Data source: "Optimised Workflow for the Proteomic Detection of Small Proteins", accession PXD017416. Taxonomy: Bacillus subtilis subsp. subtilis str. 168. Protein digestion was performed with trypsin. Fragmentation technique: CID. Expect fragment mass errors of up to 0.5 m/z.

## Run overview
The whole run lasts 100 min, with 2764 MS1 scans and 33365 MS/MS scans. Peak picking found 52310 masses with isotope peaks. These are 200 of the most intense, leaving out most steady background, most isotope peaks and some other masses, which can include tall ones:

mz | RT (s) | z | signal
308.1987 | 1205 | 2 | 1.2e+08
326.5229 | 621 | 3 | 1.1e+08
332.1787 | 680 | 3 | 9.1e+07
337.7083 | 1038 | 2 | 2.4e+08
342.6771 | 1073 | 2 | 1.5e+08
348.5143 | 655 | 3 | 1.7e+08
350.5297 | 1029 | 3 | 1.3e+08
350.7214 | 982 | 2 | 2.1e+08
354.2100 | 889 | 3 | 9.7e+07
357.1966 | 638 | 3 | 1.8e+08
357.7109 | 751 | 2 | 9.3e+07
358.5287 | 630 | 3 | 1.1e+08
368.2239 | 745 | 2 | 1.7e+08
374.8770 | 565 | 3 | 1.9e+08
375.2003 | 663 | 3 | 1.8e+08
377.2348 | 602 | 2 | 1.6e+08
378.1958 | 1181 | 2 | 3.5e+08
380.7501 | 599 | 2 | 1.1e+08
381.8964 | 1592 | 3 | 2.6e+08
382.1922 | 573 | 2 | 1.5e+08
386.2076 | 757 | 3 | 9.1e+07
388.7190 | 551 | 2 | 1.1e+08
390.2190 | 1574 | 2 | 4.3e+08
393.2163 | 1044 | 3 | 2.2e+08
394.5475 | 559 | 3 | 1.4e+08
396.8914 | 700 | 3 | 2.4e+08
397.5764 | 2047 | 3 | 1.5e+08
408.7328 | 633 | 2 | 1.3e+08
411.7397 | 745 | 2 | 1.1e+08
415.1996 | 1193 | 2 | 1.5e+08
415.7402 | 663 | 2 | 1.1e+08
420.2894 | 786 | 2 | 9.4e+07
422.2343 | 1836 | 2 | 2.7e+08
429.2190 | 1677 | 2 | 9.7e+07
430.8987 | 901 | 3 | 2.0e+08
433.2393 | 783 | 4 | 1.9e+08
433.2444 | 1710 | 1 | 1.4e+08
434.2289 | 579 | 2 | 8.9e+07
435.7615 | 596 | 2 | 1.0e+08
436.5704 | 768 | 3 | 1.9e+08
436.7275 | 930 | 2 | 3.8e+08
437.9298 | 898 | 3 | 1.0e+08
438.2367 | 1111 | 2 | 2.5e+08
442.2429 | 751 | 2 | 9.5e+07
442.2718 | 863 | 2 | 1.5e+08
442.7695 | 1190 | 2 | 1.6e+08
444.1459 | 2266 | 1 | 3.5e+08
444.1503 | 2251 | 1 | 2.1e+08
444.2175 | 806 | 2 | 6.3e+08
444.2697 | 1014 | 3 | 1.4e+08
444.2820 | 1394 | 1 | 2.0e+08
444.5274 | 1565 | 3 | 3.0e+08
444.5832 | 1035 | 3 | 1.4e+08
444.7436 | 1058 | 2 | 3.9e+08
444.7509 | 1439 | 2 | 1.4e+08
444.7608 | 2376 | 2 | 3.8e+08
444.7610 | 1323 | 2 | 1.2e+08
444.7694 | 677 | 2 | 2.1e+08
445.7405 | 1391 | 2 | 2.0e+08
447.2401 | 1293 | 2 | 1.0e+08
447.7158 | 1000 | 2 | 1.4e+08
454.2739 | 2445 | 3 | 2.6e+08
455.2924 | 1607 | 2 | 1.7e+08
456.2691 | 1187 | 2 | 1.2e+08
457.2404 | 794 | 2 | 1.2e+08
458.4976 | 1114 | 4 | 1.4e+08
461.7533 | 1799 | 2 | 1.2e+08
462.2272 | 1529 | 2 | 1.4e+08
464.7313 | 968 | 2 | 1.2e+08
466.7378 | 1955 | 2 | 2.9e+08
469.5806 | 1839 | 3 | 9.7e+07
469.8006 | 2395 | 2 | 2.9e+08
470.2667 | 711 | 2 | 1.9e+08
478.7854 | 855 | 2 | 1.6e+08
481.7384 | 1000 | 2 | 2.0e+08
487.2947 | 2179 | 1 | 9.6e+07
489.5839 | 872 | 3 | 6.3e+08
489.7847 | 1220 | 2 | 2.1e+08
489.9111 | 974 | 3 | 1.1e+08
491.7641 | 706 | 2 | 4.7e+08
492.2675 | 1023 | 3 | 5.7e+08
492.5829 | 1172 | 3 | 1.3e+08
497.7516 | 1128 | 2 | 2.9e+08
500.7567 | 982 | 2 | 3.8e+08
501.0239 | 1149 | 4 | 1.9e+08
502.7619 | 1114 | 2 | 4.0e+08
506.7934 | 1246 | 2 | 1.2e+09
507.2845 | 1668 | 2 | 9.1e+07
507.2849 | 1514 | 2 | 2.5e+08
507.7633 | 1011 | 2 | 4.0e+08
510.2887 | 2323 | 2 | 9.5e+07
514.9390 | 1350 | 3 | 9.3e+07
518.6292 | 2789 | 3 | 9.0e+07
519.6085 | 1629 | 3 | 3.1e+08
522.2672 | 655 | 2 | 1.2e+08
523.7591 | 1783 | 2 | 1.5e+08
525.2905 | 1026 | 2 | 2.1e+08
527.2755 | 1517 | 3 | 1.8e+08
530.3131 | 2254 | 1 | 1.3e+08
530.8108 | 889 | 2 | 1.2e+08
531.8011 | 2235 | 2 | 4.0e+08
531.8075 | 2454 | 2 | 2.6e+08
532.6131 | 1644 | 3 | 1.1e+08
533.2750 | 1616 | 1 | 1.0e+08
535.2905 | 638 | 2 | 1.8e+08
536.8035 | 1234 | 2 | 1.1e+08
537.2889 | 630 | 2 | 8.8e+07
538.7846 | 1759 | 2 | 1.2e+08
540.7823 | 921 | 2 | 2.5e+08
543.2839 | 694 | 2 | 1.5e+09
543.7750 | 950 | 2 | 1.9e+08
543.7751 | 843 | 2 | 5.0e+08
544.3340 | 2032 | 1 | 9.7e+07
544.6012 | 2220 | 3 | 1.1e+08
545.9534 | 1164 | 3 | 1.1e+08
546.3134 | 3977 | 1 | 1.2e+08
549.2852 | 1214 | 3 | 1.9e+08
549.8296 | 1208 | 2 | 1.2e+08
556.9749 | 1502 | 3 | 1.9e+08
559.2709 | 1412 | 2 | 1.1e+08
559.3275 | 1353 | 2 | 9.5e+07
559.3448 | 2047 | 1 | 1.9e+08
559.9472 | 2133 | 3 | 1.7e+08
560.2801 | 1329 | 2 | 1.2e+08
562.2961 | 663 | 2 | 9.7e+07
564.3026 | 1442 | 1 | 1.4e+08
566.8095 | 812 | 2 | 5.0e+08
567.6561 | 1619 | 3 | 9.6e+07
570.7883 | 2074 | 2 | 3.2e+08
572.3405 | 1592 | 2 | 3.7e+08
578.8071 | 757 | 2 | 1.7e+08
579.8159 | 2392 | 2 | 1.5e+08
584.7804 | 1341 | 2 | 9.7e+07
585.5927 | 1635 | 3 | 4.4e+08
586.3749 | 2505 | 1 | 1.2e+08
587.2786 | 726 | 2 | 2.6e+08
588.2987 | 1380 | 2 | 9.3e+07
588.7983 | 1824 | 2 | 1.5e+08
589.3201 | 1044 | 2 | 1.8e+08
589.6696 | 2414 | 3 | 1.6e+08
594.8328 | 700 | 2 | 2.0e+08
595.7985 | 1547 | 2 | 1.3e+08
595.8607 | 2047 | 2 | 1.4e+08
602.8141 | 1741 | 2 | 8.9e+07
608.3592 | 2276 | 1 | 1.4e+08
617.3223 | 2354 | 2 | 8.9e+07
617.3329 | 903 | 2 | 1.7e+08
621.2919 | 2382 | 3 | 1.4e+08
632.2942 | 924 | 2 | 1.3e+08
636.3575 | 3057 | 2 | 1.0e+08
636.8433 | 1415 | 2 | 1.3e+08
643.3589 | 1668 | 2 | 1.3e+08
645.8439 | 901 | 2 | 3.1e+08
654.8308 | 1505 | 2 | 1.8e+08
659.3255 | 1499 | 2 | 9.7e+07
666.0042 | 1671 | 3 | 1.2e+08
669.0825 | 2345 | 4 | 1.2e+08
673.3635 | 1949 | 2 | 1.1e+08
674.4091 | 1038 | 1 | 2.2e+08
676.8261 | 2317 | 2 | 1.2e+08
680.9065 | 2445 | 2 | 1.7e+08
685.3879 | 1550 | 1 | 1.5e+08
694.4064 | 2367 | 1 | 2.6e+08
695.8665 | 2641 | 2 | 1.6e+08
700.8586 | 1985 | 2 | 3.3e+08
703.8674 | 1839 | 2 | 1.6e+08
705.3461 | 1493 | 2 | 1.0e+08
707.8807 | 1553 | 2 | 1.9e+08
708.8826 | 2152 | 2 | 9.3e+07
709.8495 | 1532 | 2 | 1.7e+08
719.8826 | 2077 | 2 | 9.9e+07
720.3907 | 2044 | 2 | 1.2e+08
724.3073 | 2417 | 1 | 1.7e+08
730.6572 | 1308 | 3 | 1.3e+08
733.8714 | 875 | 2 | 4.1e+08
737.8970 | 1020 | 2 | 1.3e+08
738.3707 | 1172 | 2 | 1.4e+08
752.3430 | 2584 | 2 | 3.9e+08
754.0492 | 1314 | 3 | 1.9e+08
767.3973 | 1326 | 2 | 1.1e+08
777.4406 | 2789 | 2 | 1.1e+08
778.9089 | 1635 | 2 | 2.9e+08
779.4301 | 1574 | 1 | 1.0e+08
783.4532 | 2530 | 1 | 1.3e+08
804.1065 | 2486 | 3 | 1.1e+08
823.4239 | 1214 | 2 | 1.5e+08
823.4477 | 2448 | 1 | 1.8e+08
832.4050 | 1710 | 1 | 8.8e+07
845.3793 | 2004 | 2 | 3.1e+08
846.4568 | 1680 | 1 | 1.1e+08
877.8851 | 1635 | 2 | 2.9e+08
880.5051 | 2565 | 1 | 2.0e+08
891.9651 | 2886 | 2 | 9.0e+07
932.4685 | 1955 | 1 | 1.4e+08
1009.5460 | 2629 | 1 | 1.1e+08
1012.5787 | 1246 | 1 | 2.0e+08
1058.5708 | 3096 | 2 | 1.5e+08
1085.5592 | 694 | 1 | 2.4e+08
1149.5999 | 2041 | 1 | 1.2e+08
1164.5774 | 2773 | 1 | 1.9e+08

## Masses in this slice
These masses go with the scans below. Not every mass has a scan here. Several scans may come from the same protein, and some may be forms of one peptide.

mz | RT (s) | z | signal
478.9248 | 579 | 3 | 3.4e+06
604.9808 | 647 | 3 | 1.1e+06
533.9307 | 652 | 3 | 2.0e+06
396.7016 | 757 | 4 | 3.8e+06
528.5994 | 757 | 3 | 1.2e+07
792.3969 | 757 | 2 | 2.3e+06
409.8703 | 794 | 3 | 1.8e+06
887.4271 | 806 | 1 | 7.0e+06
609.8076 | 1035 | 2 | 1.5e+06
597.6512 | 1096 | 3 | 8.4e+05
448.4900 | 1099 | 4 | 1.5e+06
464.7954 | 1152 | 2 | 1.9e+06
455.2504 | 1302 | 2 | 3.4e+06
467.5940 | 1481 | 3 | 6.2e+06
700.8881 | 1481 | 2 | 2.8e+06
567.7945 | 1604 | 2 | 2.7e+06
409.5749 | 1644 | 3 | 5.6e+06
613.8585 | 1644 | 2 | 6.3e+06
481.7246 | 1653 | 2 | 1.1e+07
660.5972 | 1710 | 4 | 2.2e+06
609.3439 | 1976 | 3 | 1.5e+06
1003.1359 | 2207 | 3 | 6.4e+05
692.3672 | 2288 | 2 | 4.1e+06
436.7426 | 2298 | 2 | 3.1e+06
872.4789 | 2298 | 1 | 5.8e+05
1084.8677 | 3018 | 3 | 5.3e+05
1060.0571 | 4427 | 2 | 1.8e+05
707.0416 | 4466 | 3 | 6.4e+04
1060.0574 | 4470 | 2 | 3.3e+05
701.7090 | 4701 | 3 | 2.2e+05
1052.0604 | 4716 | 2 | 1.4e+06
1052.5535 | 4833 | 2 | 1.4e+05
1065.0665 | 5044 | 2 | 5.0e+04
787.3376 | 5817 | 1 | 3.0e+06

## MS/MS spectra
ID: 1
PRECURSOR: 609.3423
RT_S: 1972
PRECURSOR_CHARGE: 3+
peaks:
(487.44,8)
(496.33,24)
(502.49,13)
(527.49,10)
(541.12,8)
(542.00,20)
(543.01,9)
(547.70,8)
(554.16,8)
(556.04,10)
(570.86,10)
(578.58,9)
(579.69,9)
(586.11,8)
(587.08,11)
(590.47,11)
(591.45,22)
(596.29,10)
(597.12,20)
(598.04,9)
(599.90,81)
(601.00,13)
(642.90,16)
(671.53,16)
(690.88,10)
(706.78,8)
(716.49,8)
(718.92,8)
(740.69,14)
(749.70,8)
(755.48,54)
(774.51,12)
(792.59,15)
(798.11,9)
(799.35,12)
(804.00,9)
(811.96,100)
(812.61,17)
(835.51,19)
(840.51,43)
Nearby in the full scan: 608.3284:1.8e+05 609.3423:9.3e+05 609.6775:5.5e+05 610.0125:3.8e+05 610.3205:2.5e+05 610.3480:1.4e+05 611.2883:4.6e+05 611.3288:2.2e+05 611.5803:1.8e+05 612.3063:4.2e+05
Interpretation: no peptide assigned

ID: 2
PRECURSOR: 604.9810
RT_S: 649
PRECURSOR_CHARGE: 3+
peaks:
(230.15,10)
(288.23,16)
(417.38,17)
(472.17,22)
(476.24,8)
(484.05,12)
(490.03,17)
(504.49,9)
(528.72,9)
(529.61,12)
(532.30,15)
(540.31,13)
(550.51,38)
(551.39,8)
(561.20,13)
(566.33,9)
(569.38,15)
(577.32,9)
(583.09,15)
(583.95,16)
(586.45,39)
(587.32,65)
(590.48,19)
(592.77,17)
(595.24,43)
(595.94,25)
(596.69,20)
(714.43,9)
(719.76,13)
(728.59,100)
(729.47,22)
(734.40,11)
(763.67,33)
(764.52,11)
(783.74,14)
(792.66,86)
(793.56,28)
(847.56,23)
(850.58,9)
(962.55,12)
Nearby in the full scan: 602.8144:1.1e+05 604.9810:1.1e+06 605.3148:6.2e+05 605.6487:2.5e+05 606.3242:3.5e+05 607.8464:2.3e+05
Interpretation: TKKPMKHDLSDDELR
Confidence in the match: 0.99
Protein: HTH-type transcriptional regulator GlnR (glnR, P37582)
Annotated peaks:
ion	m/z
b2	230.15
y2	288.23
y3	417.38
b8++	484.05
y13+++	528.72
y4	532.30
b9++	540.31
y9++	550.51
b5-NH3	569.38
b10++	583.95
b5	586.45
b6	714.43
y12++	728.59
y6	734.40
b13++	763.67
y13++	792.66
y7	847.56
y8	962.55

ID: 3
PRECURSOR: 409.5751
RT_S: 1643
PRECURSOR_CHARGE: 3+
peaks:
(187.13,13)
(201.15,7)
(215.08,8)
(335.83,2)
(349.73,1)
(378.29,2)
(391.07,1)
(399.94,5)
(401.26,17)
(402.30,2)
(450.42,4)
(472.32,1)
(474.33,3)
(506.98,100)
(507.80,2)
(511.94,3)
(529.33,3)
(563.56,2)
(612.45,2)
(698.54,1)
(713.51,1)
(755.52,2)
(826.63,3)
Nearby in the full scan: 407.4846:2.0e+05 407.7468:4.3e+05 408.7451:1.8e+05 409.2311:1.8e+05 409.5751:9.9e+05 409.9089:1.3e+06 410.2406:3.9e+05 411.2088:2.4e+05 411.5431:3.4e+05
Interpretation: TLLKELGAPER
Confidence in the match: 0.99
Protein: NH(3)-dependent NAD(+) synthetase (nadE, P08164)
Annotated peaks:
ion	m/z
a2	187.13
y3++	201.15
b2	215.08
y3	401.26
y3 M+1	402.30
y8++	450.42
y4	472.32
y9++	506.98
y5	529.33
y10++	563.56
b6	698.54
b7	755.52
b8	826.63

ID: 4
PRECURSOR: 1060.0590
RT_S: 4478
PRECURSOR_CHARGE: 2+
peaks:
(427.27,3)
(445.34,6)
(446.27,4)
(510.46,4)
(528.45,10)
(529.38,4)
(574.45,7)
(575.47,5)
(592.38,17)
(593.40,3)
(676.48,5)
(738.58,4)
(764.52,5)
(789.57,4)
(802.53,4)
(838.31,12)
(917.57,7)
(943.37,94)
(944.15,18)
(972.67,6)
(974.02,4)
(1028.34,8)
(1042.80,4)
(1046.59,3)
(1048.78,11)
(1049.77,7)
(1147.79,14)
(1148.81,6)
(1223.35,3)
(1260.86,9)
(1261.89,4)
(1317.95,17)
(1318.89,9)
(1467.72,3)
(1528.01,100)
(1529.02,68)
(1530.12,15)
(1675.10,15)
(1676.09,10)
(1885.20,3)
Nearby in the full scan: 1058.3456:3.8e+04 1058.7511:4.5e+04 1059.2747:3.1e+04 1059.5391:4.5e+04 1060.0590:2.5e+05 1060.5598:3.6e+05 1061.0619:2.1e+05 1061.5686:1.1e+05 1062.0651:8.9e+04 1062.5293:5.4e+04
Interpretation: SM[Oxidation]PLFPIGIVMQLTELSAR
Confidence in the match: 0.99
Protein: HTH-type transcriptional regulator GlnR (glnR, P37582)
Annotated peaks:
ion	m/z
b4-H2O	427.27
b4	445.34
b5-H2O	574.45
y5	575.47
b5	592.38
b5 M+1	593.40
y6	676.48
y14++	764.52
y7	789.57
b7	802.53
y15++	838.31
y8	917.57
y17++	943.37
b9	972.67
y9	1048.78
y9 M+1	1049.77
y10	1147.79
y10 M+1	1148.81
y11	1260.86
y11 M+1	1261.89
y12	1317.95
y12 M+1	1318.89
y14	1528.01
y14 M+1	1529.02
y15	1675.10
y15 M+1	1676.09
y17	1885.20

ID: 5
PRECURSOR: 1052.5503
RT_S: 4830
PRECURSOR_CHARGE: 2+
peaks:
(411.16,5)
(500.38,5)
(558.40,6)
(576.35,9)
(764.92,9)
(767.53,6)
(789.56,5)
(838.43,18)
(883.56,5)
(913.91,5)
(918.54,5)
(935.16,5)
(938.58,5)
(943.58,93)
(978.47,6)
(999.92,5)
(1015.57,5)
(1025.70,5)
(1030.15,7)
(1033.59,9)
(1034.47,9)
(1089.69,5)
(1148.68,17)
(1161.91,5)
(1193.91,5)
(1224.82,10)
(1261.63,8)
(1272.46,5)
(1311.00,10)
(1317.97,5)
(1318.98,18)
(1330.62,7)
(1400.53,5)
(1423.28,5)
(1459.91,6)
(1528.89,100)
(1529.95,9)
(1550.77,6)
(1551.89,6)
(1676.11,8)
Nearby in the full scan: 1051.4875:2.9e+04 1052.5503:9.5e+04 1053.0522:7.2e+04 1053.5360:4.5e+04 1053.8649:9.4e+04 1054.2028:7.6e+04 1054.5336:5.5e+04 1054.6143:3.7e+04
Relative to scan 4, the neutral mass is about 15.02 Da lighter. Shared peaks include scan 4's y7, y14++, y15++ and y17++.
Interpretation: SMPLFPIGIVMQ[Deamidated]LTELSAR
Confidence in the match: 0.98
Protein: HTH-type transcriptional regulator GlnR (glnR, P37582)
Annotated peaks:
ion	m/z
b4-H2O	411.16
b5	576.35
y14++	764.92
y7	789.56
y15++	838.43
y8	918.54
b9-H2O	938.58
y17++	943.58
y10	1148.68
y11	1261.63
y12	1318.98
y14	1528.89
y15	1676.11

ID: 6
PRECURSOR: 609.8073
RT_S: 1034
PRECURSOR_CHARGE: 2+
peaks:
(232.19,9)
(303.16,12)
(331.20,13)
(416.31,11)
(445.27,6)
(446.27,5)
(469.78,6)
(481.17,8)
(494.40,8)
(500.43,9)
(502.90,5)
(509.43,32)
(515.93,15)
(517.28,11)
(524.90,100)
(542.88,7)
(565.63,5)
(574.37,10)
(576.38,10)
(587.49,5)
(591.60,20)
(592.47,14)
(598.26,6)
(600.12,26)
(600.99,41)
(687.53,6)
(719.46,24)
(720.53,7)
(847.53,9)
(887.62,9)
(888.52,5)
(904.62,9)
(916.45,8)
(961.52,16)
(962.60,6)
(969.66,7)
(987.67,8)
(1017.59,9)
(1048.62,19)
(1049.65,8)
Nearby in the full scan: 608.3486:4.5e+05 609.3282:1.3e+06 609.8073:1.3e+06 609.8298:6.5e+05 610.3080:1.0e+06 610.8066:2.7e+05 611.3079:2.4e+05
Interpretation: GISGGQDSTLAGR
Confidence in the match: 0.99
Protein: NH(3)-dependent NAD(+) synthetase (nadE, P08164)
Annotated peaks:
ion	m/z
y2	232.19
y3	303.16
y4	416.31
b6 or y5-NH3	500.43
y11-H2O++	515.93
y5	517.28
y11++	524.90
b7-NH3	598.26
p-H2O++	600.99
y7	719.46
y7 M+1	720.53
y8	847.53
y9	904.62
b10	916.45
y10	961.52
y10 M+1	962.60
b11-H2O	969.66
b11	987.67
y11	1048.62
y11 M+1	1049.65

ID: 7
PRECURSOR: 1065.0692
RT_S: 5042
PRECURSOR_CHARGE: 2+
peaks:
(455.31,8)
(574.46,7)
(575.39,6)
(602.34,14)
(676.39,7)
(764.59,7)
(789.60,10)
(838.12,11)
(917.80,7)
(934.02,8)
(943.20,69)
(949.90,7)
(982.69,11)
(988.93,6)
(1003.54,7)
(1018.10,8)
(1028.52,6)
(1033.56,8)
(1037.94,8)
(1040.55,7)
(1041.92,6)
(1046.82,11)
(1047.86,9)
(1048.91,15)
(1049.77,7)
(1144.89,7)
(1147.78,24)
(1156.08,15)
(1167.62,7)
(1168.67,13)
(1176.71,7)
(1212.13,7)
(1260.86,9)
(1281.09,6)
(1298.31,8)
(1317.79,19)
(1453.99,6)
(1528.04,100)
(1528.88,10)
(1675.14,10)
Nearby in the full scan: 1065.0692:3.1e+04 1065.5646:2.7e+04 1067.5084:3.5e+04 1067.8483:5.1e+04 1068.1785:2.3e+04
Against scan 4, the neutral mass is about 10.02 Da heavier. Recurring here: scan 4's y10, y11, y12, y14, y14++, y15, y15++ and y17++. Moved by the same mass: scan 4's b4 to 455.31, b5 to 602.34, b9 to 982.69.
Interpretation: [Delta:H(2)C(2)]-SMPLFPIGIVMQLTELSAR
Confidence in the match: 0.85
Close rivals: anything else, 0.15
Protein: HTH-type transcriptional regulator GlnR (glnR, P37582)
Annotated peaks:
ion	m/z
b4	455.31
b5	602.34
y6	676.39
y14++	764.59
y7	789.60
y15++	838.12
y8	917.80
y17++	943.20
b9	982.69
y9	1048.91
y9 M+1	1049.77
y10	1147.78
y11	1260.86
y12	1317.79
b13	1453.99
y14	1528.04
y14 M+1	1528.88
y15	1675.14

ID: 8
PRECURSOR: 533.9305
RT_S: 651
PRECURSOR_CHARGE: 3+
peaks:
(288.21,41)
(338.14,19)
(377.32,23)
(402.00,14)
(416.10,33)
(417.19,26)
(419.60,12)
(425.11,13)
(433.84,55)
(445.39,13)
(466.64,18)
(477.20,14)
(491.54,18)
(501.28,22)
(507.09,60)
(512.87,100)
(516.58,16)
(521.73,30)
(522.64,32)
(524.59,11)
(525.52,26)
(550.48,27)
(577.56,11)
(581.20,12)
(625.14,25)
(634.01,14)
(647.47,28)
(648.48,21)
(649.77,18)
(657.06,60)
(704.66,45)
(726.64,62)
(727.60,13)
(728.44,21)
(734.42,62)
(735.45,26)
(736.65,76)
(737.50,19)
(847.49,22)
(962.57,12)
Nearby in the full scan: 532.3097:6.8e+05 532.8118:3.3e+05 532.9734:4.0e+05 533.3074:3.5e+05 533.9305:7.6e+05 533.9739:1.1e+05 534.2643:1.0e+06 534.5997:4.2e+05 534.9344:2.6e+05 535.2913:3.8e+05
Relative to scan 2, the neutral mass is about 213.15 Da lighter. Shared peaks include that scan's y2, y6, y7, y8 and y9++. Shifted by that mass, divided by the ion's charge: scan 2's b6 to 501.28 (b4 here), b8++ to 377.32 (b6++ here), b9++ to 433.84 (b7++ here), b10++ to 477.20 (b8++ here), b13++ to 657.06 (b11++ here).
Interpretation: KPM[Oxidation]KHDLSDDELR
Confidence in the match: 0.99
Protein: HTH-type transcriptional regulator GlnR (glnR, P37582)
Annotated peaks:
ion	m/z
y2	288.21
b6++	377.32
b7++	433.84
b8++	477.20
y12+++	491.54
b4	501.28
y9++	550.48
y5	647.47
b11++	657.06
y6	734.42
y6 M+1	735.45
y12++	736.65
y7	847.49
y8	962.57

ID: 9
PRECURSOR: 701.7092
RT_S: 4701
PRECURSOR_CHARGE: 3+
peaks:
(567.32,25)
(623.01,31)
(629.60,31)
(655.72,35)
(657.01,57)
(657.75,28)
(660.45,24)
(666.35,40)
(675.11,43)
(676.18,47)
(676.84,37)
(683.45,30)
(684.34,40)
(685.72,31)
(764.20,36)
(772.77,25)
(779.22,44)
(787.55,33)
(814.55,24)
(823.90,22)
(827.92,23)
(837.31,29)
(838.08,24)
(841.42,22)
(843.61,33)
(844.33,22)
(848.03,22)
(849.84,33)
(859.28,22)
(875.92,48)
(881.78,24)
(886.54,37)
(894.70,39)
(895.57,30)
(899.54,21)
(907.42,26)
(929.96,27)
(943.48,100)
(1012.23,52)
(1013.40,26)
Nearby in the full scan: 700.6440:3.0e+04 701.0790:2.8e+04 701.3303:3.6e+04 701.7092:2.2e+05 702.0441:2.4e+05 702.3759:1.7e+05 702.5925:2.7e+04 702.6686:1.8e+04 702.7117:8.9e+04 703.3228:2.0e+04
Interpretation: SMPLFPIGIVMQLTELSAR
Confidence in the match: 0.90
Protein: HTH-type transcriptional regulator GlnR (glnR, P37582)
Annotated peaks:
ion	m/z
b8	843.61
y16++	894.70
y8-H2O	899.54
b17++	929.96
y17++	943.48

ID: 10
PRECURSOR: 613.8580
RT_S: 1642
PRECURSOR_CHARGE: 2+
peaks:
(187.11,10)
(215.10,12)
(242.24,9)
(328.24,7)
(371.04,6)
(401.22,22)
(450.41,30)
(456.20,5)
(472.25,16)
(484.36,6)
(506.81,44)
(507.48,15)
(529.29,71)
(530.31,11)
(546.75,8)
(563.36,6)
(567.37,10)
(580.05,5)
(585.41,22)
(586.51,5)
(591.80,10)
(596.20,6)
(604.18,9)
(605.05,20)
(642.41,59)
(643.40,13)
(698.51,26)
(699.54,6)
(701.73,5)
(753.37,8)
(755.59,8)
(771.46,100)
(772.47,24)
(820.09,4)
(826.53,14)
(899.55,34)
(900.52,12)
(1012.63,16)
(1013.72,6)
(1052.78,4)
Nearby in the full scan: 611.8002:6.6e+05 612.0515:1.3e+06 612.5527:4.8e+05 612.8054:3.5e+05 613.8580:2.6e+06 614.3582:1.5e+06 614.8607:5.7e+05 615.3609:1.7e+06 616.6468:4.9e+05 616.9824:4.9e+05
Same neutral mass as scan 3, in a different charge state and at about the same time. Shared peaks include scan 3's b7, b8, y3, y4, y5, y8++, y9++ and y10++.
Interpretation: TLLKELGAPER
Confidence in the match: 0.99
Protein: NH(3)-dependent NAD(+) synthetase (nadE, P08164)
Annotated peaks:
ion	m/z
a2	187.11
b2	215.10
b3	328.24
y3	401.22
y8++	450.41
y4	472.25
y9++	506.81
y5	529.29
y5 M+1	530.31
y10++	563.36
b5-H2O	567.37
b5	585.41
b5 M+1	586.51
p-H2O++	605.05
y6	642.41
y6 M+1	643.40
b6	698.51
b6 M+1	699.54
y7-H2O	753.37
b7	755.59
y7	771.46
y7 M+1	772.47
b8	826.53
y8	899.55
y8 M+1	900.52
y9	1012.63
y9 M+1	1013.72
b10	1052.78

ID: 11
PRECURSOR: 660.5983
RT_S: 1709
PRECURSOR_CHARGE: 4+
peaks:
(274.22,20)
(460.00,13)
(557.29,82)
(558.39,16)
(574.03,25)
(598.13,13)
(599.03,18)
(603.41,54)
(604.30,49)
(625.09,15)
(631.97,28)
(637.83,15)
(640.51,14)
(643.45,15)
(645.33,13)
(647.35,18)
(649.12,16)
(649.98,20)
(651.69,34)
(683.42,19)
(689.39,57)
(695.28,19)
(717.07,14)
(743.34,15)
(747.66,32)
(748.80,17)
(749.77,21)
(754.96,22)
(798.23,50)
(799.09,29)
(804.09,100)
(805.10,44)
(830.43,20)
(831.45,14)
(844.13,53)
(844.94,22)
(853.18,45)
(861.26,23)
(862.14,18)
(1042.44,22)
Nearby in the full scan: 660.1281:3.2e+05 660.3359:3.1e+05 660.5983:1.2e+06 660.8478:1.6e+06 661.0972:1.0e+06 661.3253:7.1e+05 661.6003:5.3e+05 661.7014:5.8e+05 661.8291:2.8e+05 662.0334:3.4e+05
Interpretation: DGKPYIGRHPEDSRILFAAGHFR
Confidence in the match: 0.60
Close rivals: anything else, 0.40
Protein: Glycine oxidase (thiO, O31616), if the peptide is right
Annotated peaks:
ion	m/z
y8++	460.00
y11++	637.83
b12++	683.42
y12++	695.28
b15++	861.26

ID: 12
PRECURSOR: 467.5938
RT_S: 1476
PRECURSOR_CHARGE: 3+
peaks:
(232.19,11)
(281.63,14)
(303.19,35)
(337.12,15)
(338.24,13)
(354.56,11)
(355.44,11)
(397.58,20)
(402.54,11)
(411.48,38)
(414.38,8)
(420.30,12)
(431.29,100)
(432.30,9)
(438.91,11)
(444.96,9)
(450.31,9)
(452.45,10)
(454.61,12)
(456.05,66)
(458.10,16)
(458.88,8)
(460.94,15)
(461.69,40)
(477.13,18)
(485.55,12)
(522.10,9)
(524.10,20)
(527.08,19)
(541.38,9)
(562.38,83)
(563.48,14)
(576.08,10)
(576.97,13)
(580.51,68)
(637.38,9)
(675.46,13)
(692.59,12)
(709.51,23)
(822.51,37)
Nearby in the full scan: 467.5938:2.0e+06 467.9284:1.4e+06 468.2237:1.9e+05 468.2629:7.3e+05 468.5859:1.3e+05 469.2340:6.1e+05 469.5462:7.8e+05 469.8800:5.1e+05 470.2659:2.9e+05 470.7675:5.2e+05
Interpretation: QLLKNELMQAGR
Confidence in the match: 0.99
Protein: HTH-type transcriptional regulator GlnR (glnR, P37582)
Annotated peaks:
ion	m/z
y2	232.19
y3	303.19
b7-H2O++	411.48
b7++	420.30
y4	431.29
y4 M+1	432.30
p-H2O+++	461.69
y9++	524.10
y5	562.38
y5 M+1	563.48
y10++	580.51
y6	675.46

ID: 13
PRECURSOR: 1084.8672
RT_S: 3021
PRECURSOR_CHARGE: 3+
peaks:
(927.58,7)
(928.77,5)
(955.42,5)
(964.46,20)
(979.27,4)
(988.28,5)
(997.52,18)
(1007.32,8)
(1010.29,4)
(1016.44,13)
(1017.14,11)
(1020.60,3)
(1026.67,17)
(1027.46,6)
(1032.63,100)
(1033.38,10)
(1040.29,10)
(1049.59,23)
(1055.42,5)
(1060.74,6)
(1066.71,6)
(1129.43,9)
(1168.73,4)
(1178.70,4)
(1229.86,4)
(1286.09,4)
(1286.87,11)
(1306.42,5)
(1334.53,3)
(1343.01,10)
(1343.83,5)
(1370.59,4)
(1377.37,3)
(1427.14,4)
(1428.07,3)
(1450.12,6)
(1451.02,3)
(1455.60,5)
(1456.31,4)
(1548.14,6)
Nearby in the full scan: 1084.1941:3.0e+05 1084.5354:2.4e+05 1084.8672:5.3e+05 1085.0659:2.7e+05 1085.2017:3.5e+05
Interpretation: GVPVDVIN[Deamidated]TVHYGTC[Carbamidomethyl]NGAEVLKSAEQLGHVS via the M+1 peak
Confidence in the match: 0.85
Close rivals: anything else, 0.15
Protein: Lichenan-specific phosphotransferase enzyme IIB component (licB, P46318)
Annotated peaks:
ion	m/z
y9	927.58
y19++	979.27
y29-H2O+++	1026.67
y29+++	1032.63
b20-H2O++	1033.38
b30+++	1049.59
y10	1055.42
y20++	1060.74
y21++	1129.43
y11	1168.73
y22++	1178.70
y24++	1286.87
y25++	1343.01
b26++	1370.59
b27++	1427.14
y27++	1450.12

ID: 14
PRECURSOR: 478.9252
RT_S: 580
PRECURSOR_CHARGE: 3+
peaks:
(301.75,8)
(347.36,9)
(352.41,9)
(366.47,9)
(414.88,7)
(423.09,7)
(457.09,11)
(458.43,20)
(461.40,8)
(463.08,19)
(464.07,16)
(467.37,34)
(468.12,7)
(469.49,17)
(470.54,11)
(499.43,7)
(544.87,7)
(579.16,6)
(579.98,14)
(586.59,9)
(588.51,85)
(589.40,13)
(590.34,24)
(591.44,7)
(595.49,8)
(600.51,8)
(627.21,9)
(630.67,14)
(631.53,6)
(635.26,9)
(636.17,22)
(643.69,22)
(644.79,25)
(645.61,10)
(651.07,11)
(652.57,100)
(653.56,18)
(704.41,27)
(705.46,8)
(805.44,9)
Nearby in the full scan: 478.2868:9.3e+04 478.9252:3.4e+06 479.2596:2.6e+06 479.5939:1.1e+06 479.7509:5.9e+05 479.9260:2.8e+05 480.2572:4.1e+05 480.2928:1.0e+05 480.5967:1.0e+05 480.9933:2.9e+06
Interpretation: MKKEITNNETVK
Confidence in the match: 0.99
Protein: Putative exported peptide YydF (yydF, Q45596)
Annotated peaks:
ion	m/z
y3	347.36
b6++	366.47
y4-H2O	458.43
b4-H2O	499.43
b9++	544.87
b10-H2O++	586.59
y10++	588.51
y5	590.34
y5 M+1	591.44
b10++	595.49
b11++	644.79
y11++	652.57
y6	704.41
y6 M+1	705.46
y7	805.44

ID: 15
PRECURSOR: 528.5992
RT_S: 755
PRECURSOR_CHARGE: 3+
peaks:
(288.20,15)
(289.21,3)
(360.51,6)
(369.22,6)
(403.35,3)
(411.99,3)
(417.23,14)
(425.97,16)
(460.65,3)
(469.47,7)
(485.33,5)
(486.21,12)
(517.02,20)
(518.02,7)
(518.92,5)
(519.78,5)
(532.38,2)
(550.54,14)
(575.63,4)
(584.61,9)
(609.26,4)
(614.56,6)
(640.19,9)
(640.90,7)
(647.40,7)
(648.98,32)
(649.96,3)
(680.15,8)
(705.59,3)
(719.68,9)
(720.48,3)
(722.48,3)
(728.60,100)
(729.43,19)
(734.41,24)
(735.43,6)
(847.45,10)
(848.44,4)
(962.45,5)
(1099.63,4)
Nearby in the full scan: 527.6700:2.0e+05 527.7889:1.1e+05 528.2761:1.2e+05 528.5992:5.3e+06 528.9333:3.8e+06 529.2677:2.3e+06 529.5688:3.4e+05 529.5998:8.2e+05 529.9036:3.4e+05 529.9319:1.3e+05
Relative to scan 8, this peptide measures about 15.99 Da lighter. Shared peaks include that scan's y2, y5, y6, y7, y8 and y9++. Moved by the same mass, divided by the ion's charge: that scan's b4 to 485.33, b6++ to 369.22, b7++ to 425.97, b8++ to 469.47, b11++ to 648.98.
Interpretation: KPMKHDLSDDELR
Confidence in the match: 0.99
Protein: HTH-type transcriptional regulator GlnR (glnR, P37582)
Annotated peaks:
ion	m/z
y2	288.20
b6++	369.22
y3	417.23
b7++	425.97
b8++	469.47
b4	485.33
y12+++	486.21
y4	532.38
y9++	550.54
b10++	584.61
y10++	614.56
b11-H2O++ or b11-NH3++	640.19
y5	647.40
b11++	648.98
b12++	705.59
y12-H2O++ or y12-NH3++	719.68
y12++	728.60
y6	734.41
y6 M+1	735.43
y7	847.45
y7 M+1	848.44
y8	962.45
y9	1099.63

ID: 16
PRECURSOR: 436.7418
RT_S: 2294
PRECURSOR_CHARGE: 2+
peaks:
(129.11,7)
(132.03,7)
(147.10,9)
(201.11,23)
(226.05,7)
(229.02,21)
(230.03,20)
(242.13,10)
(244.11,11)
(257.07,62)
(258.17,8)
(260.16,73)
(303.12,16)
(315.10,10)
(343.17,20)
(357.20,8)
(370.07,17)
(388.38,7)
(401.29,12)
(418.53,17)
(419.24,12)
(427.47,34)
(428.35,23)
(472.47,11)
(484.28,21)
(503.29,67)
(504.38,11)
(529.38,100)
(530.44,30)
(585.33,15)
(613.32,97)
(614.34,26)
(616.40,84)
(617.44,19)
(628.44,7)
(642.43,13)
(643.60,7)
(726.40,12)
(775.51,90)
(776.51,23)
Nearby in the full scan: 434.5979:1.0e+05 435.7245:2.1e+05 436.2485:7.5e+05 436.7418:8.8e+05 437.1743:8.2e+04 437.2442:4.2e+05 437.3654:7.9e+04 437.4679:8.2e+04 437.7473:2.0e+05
Interpretation: QQLDQLK
Confidence in the match: 0.98
Protein: Uncharacterized protein YxiP (yxiP, P42307)
Annotated peaks:
ion	m/z
y1-H2O	129.11
y1	147.10
a2	229.02
y2-H2O	242.13
b2	257.07
y2	260.16
y3	388.38
p-H2O++	427.47
y4	503.29
y4 M+1	504.38
a5	585.33
b5	613.32
b5 M+1	614.34
y5	616.40
y5 M+1	617.44
b6	726.40

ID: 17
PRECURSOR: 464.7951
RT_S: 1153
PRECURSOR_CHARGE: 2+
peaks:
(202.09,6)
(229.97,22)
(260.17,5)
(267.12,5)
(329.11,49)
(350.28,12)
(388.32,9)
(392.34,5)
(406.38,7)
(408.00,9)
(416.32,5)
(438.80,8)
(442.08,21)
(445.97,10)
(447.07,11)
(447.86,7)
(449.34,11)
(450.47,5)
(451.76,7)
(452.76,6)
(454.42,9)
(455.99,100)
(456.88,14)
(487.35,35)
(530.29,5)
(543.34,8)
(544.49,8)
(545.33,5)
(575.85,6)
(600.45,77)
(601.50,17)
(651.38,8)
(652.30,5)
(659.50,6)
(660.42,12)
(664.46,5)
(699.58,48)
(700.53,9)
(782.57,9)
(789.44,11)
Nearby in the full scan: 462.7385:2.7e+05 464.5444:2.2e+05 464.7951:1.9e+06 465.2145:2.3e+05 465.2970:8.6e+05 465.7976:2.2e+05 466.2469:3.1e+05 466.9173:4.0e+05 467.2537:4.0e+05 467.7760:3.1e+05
Interpretation: NDVIVKIK
Confidence in the match: 0.99
Protein: DUF4352 domain-containing protein (B4122_4389, A0AAP1H6A8)
Annotated peaks:
ion	m/z
a2	202.09
b2	229.97
y2	260.17
b3	329.11
y6++	350.28
y3	388.32
y7++	408.00
b4	442.08
p-H2O++	455.99
y4	487.35
y5	600.45
y5 M+1	601.50
b6-H2O	651.38
y6	699.58
y6 M+1	700.53
b7	782.57

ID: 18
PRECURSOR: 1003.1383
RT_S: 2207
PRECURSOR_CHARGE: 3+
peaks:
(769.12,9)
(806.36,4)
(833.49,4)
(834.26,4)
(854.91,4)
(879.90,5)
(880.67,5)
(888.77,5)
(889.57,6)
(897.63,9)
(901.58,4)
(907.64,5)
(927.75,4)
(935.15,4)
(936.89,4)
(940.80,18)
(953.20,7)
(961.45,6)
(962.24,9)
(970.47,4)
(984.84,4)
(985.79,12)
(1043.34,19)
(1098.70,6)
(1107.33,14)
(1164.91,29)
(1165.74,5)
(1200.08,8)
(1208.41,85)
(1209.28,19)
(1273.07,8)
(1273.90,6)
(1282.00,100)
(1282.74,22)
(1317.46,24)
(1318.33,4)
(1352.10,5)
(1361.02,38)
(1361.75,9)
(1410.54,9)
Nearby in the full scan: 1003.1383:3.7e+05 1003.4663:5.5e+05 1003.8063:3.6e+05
Interpretation: STVSAFSDQYQQETGDQLTDFNKGNVK
Confidence in the match: 0.99
Protein: NH(3)-dependent NAD(+) synthetase (nadE, P08164)
Annotated peaks:
ion	m/z
y14++	769.12
y15++	833.49
y16++	897.63
b17++	936.89
y25+++	940.80
y17++	961.45
y18++	1043.34
y19++	1107.33
y20++	1164.91
y21++	1208.41
y22++	1282.00
y23++	1317.46
y24++	1361.02
y12-NH3	1361.75
y25++	1410.54

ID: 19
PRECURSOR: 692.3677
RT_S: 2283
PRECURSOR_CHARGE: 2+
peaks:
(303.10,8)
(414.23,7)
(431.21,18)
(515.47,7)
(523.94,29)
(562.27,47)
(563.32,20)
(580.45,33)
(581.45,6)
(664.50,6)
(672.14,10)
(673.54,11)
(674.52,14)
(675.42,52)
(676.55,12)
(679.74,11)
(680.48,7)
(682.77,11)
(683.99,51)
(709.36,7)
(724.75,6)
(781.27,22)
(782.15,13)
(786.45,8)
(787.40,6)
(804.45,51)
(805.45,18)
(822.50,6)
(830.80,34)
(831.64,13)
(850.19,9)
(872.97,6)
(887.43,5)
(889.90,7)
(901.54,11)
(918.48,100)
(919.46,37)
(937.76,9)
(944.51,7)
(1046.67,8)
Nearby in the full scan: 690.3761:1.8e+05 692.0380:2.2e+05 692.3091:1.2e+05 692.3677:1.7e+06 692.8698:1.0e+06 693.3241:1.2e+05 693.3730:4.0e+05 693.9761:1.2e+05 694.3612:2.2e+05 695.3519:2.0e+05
Against scan 12, the neutral mass is about 17.04 Da lighter. The peaks in common include that scan's y3, y4, y5, y6 and y9++.
Interpretation: [Gln->pyro-Glu]-QLLKNELMQAGR
Confidence in the match: 0.99
Protein: HTH-type transcriptional regulator GlnR (glnR, P37582)
Annotated peaks:
ion	m/z
y3	303.10
y4-NH3	414.23
y4	431.21
y9++	523.94
y5	562.27
b5 or y10++	580.45
y6	675.42
y6 M+1	676.55
b6	709.36
y7-H2O	786.45
y7	804.45
b7	822.50
y8-NH3	901.54
y8	918.48
y8 M+1	919.46
y9	1046.67

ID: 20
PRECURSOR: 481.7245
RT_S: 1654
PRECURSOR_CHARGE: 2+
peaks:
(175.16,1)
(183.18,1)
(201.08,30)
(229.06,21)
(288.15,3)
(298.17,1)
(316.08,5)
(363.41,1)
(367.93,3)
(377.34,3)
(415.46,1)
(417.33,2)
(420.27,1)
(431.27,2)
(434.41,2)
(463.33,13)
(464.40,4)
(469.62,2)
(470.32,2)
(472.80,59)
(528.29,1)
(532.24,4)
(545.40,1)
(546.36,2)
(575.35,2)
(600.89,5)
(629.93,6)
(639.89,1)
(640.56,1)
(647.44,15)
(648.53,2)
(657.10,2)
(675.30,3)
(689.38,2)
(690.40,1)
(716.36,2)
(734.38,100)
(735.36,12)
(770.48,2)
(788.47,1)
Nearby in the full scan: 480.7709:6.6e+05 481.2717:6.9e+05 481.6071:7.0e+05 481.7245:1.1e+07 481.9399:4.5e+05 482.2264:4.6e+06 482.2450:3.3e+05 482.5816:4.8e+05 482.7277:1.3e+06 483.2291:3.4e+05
Against scan 15, the neutral mass is about 621.34 Da lighter. Recurring here: that scan's y4, y5 and y6.
Interpretation: DLSDDELR
Confidence in the match: 0.99
Protein: HTH-type transcriptional regulator GlnR (glnR, P37582)
Annotated peaks:
ion	m/z
a2	201.08
b2	229.06
b3	316.08
y6++	367.93
p-H2O++	472.80
y4	532.24
y5	647.44
y5 M+1	648.53
b6	675.30
y6	734.38
y6 M+1	735.36

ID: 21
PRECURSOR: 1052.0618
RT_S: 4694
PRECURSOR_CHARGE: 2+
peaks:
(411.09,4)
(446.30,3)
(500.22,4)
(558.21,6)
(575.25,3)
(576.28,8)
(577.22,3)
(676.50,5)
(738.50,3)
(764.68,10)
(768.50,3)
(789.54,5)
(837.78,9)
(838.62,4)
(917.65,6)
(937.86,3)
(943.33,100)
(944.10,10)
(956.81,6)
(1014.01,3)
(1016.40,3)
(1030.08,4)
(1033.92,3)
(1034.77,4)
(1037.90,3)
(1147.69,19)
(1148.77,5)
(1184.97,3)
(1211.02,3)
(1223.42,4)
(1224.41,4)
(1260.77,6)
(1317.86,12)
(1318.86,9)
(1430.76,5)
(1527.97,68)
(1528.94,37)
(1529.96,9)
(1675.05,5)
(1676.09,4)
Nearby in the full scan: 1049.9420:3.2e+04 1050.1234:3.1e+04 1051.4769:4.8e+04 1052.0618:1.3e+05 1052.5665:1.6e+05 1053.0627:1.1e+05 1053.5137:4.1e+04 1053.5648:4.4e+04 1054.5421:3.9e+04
Compared with scan 5, the neutral mass is about 0.98 Da lighter. Shared peaks include that scan's b5, y7, y14++ and y17++.
Interpretation: SMPLFPIGIVMQLTELSAR
Confidence in the match: 0.99
Protein: HTH-type transcriptional regulator GlnR (glnR, P37582)
Annotated peaks:
ion	m/z
y4	446.30
b5	576.28
b5 M+1	577.22
y6	676.50
y14++	764.68
b7-H2O	768.50
y7	789.54
y15++	837.78
y8	917.65
y17++	943.33
b9	956.81
y10	1147.69
y10 M+1	1148.77
y11	1260.77
y12	1317.86
y12 M+1	1318.86
y13	1430.76
y14	1527.97
y15	1675.05
y15 M+1	1676.09

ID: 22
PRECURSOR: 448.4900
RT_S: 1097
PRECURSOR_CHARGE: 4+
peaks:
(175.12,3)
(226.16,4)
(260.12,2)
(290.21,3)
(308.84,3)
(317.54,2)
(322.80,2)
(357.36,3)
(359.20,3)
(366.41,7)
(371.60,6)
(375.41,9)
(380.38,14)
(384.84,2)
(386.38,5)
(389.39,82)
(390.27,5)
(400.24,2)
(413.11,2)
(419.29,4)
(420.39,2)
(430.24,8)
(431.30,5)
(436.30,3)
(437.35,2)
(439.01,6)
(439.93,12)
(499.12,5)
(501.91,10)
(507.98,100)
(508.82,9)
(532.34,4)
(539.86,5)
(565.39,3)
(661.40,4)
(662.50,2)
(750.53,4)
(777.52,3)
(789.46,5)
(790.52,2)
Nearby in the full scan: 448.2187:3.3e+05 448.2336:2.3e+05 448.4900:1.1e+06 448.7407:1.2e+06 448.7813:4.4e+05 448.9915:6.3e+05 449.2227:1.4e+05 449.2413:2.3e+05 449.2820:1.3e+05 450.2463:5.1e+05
Interpretation: HVKPSIDPKQEIEDR
Confidence in the match: 0.99
Protein: NH(3)-dependent NAD(+) synthetase (nadE, P08164)
Annotated peaks:
ion	m/z
y1	175.12
y2	290.21
b7-H2O++	380.38
b7++	389.39
y3	419.29
b9++	501.91
y8++	507.98
y9++	565.39
y5	661.40
b7	777.52
y6	789.46
y6 M+1	790.52

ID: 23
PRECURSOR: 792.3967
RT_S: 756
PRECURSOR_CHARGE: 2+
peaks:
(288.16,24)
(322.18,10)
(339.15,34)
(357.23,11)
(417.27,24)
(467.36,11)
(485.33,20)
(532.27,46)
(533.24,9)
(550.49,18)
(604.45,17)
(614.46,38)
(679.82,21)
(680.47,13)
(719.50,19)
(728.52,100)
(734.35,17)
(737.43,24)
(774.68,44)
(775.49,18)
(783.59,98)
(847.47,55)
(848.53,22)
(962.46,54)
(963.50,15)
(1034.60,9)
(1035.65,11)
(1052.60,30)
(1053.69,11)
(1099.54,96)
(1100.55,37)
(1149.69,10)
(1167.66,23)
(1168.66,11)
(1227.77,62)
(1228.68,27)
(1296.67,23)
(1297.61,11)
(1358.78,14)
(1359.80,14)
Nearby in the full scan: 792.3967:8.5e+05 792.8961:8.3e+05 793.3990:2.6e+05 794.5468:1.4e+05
Same neutral mass as scan 15, in a different charge state and at about the same time. Recurring here: scan 15's y4, y6, y7, y8, y9, y9++, y10++ and y12++.
Interpretation: KPMKHDLSDDELR
Confidence in the match: 0.99
Protein: HTH-type transcriptional regulator GlnR (glnR, P37582)
Annotated peaks:
ion	m/z
y2	288.16
b3-H2O	339.15
b3	357.23
y3	417.27
b4-H2O	467.36
b4	485.33
y4	532.27
y4 M+1	533.24
y9++	550.49
b5-H2O	604.45
y10++	614.46
y11++	679.82
b6-H2O or y12-H2O++	719.50
y12++	728.52
y6	734.35
b6	737.43
p-H2O++	783.59
y7	847.47
y7 M+1	848.53
y8	962.46
y8 M+1	963.50
b9-H2O	1034.60
b9	1052.60
b9 M+1	1053.69
y9	1099.54
y9 M+1	1100.55
b10	1167.66
b10 M+1	1168.66
y10	1227.77
y10 M+1	1228.68
b11	1296.67
b11 M+1	1297.61
y11	1358.78
y11 M+1	1359.80

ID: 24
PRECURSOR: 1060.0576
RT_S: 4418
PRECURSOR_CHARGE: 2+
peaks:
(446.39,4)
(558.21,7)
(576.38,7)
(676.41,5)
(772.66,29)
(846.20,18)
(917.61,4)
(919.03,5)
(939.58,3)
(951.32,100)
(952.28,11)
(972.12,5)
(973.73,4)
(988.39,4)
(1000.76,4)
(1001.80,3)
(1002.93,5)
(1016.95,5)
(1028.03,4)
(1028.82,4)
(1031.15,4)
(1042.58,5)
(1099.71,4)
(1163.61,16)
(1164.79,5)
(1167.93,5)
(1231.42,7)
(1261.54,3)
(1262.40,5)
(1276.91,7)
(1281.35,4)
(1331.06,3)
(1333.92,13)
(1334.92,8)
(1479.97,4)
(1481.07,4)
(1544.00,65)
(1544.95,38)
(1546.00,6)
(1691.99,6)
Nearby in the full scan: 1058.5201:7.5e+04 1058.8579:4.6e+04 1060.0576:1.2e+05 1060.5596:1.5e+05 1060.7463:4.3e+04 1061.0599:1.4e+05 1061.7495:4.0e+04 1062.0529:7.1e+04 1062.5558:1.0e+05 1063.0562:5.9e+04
Against scan 21, the neutral mass is about 15.99 Da heavier. The peaks in common include scan 21's b5, y4, y6 and y8. Moved by the same mass, divided by the ion's charge: scan 21's y10 to 1163.61, y11 to 1276.91, y12 to 1333.92, y14 to 1544.00, y15++ to 846.20.
Interpretation: SMPLFPIGIVM[Oxidation]QLTELSAR
Confidence in the match: 0.99
Protein: HTH-type transcriptional regulator GlnR (glnR, P37582)
Annotated peaks:
ion	m/z
y4	446.39
b5	576.38
y6	676.41
y14++ or y7-NH3	772.66
y15++	846.20
y8	917.61
y17++	951.32
y18++	1016.95
y10	1163.61
y10 M+1	1164.79
y11	1276.91
y12	1333.92
y12 M+1	1334.92
y14	1544.00

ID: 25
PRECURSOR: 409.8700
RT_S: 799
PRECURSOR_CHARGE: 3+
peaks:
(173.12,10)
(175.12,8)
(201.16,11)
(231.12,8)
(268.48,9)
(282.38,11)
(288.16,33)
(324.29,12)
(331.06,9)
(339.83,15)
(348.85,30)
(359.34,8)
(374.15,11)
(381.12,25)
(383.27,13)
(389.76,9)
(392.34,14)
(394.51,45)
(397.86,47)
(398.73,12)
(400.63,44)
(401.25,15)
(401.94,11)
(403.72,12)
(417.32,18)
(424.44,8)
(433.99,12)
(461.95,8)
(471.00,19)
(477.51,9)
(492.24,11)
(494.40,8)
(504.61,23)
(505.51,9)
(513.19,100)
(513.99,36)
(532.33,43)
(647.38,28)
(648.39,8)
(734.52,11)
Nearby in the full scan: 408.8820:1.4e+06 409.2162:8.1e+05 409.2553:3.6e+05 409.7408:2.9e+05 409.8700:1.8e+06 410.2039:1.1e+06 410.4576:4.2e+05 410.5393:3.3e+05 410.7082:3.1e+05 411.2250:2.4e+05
Against scan 20, this peptide measures about 265.15 Da heavier. The peaks in common include that scan's y4, y5 and y6. Shifted by that mass: scan 20's b2 to 494.40 (b4 here).
Interpretation: KHDLSDDELR
Confidence in the match: 0.99
Protein: HTH-type transcriptional regulator GlnR (glnR, P37582)
Annotated peaks:
ion	m/z
y1	175.12
b5-H2O++	282.38
y2	288.16
y5++	324.29
b6-H2O++	339.83
b6++	348.85
b3	381.12
y3	417.32
y7++	424.44
b8-H2O++	461.95
b8++	471.00
b4	494.40
y4	532.33
y5	647.38
y5 M+1	648.39
y6	734.52

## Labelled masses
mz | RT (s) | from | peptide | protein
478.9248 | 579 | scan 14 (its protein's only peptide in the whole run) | MKKEITNNETVK | yydF (rests on one peptide)
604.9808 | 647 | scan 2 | TKKPMKHDLSDDELR | glnR
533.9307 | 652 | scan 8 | KPM[Oxidation]KHDLSDDELR | glnR
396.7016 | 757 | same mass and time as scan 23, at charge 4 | KPMKHDLSDDELR | glnR
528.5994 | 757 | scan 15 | KPMKHDLSDDELR | glnR
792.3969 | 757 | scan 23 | KPMKHDLSDDELR | glnR
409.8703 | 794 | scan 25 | KHDLSDDELR | glnR
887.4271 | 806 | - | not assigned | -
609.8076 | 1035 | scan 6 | GISGGQDSTLAGR | nadE
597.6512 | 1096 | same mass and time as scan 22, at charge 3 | HVKPSIDPKQEIEDR | nadE
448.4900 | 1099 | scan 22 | HVKPSIDPKQEIEDR | nadE
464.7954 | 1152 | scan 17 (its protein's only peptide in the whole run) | NDVIVKIK | DUF4352 domain-containing protein (A0AAP1H6A8) (rests on one peptide)
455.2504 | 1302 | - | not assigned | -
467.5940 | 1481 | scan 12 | QLLKNELMQAGR | glnR
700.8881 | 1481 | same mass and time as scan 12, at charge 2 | QLLKNELMQAGR | glnR
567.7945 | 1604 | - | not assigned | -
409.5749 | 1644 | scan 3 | TLLKELGAPER | nadE
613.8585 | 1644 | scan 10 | TLLKELGAPER | nadE
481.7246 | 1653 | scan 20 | DLSDDELR | glnR
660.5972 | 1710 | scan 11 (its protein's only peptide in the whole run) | DGKPYIGRHPEDSRILFAAGHFR (uncertain) | thiO, if the peptide is right (rests on one peptide)
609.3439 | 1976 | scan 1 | not assigned | -
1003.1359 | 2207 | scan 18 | STVSAFSDQYQQETGDQLTDFNKGNVK | nadE
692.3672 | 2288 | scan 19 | [Gln->pyro-Glu]-QLLKNELMQAGR | glnR
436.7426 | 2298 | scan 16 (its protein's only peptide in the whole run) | QQLDQLK | yxiP (rests on one peptide)
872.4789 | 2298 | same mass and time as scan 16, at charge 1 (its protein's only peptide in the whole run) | QQLDQLK | yxiP (rests on one peptide)
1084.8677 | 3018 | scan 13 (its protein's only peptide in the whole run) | GVPVDVIN[Deamidated]TVHYGTC[Carbamidomethyl]NGAEVLKSAEQLGHVS via the M+1 peak | licB (rests on one peptide)
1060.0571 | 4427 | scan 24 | SMPLFPIGIVM[Oxidation]QLTELSAR | glnR
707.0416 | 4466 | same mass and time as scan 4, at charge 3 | SM[Oxidation]PLFPIGIVMQLTELSAR | glnR
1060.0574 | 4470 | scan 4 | SM[Oxidation]PLFPIGIVMQLTELSAR | glnR
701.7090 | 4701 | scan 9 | SMPLFPIGIVMQLTELSAR | glnR
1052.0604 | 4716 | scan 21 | SMPLFPIGIVMQLTELSAR | glnR
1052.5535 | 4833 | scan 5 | SMPLFPIGIVMQ[Deamidated]LTELSAR | glnR
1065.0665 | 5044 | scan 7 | [Delta:H(2)C(2)]-SMPLFPIGIVMQLTELSAR | glnR
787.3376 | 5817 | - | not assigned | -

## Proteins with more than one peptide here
- Scans 2, 4, 5, 7, 8, 9, 12, 15, 19, 20, 21, 23, 24 and 25: 6 peptides of HTH-type transcriptional regulator GlnR (glnR, P37582). These scans cover residues 8-26 and 92-118 of its 135 residues.
- Scans 3, 6, 10, 18 and 22: 4 peptides of NH(3)-dependent NAD(+) synthetase (nadE, P08164). These scans cover residues 12-26, 45-57, 110-136 and 192-202 of its 272 residues.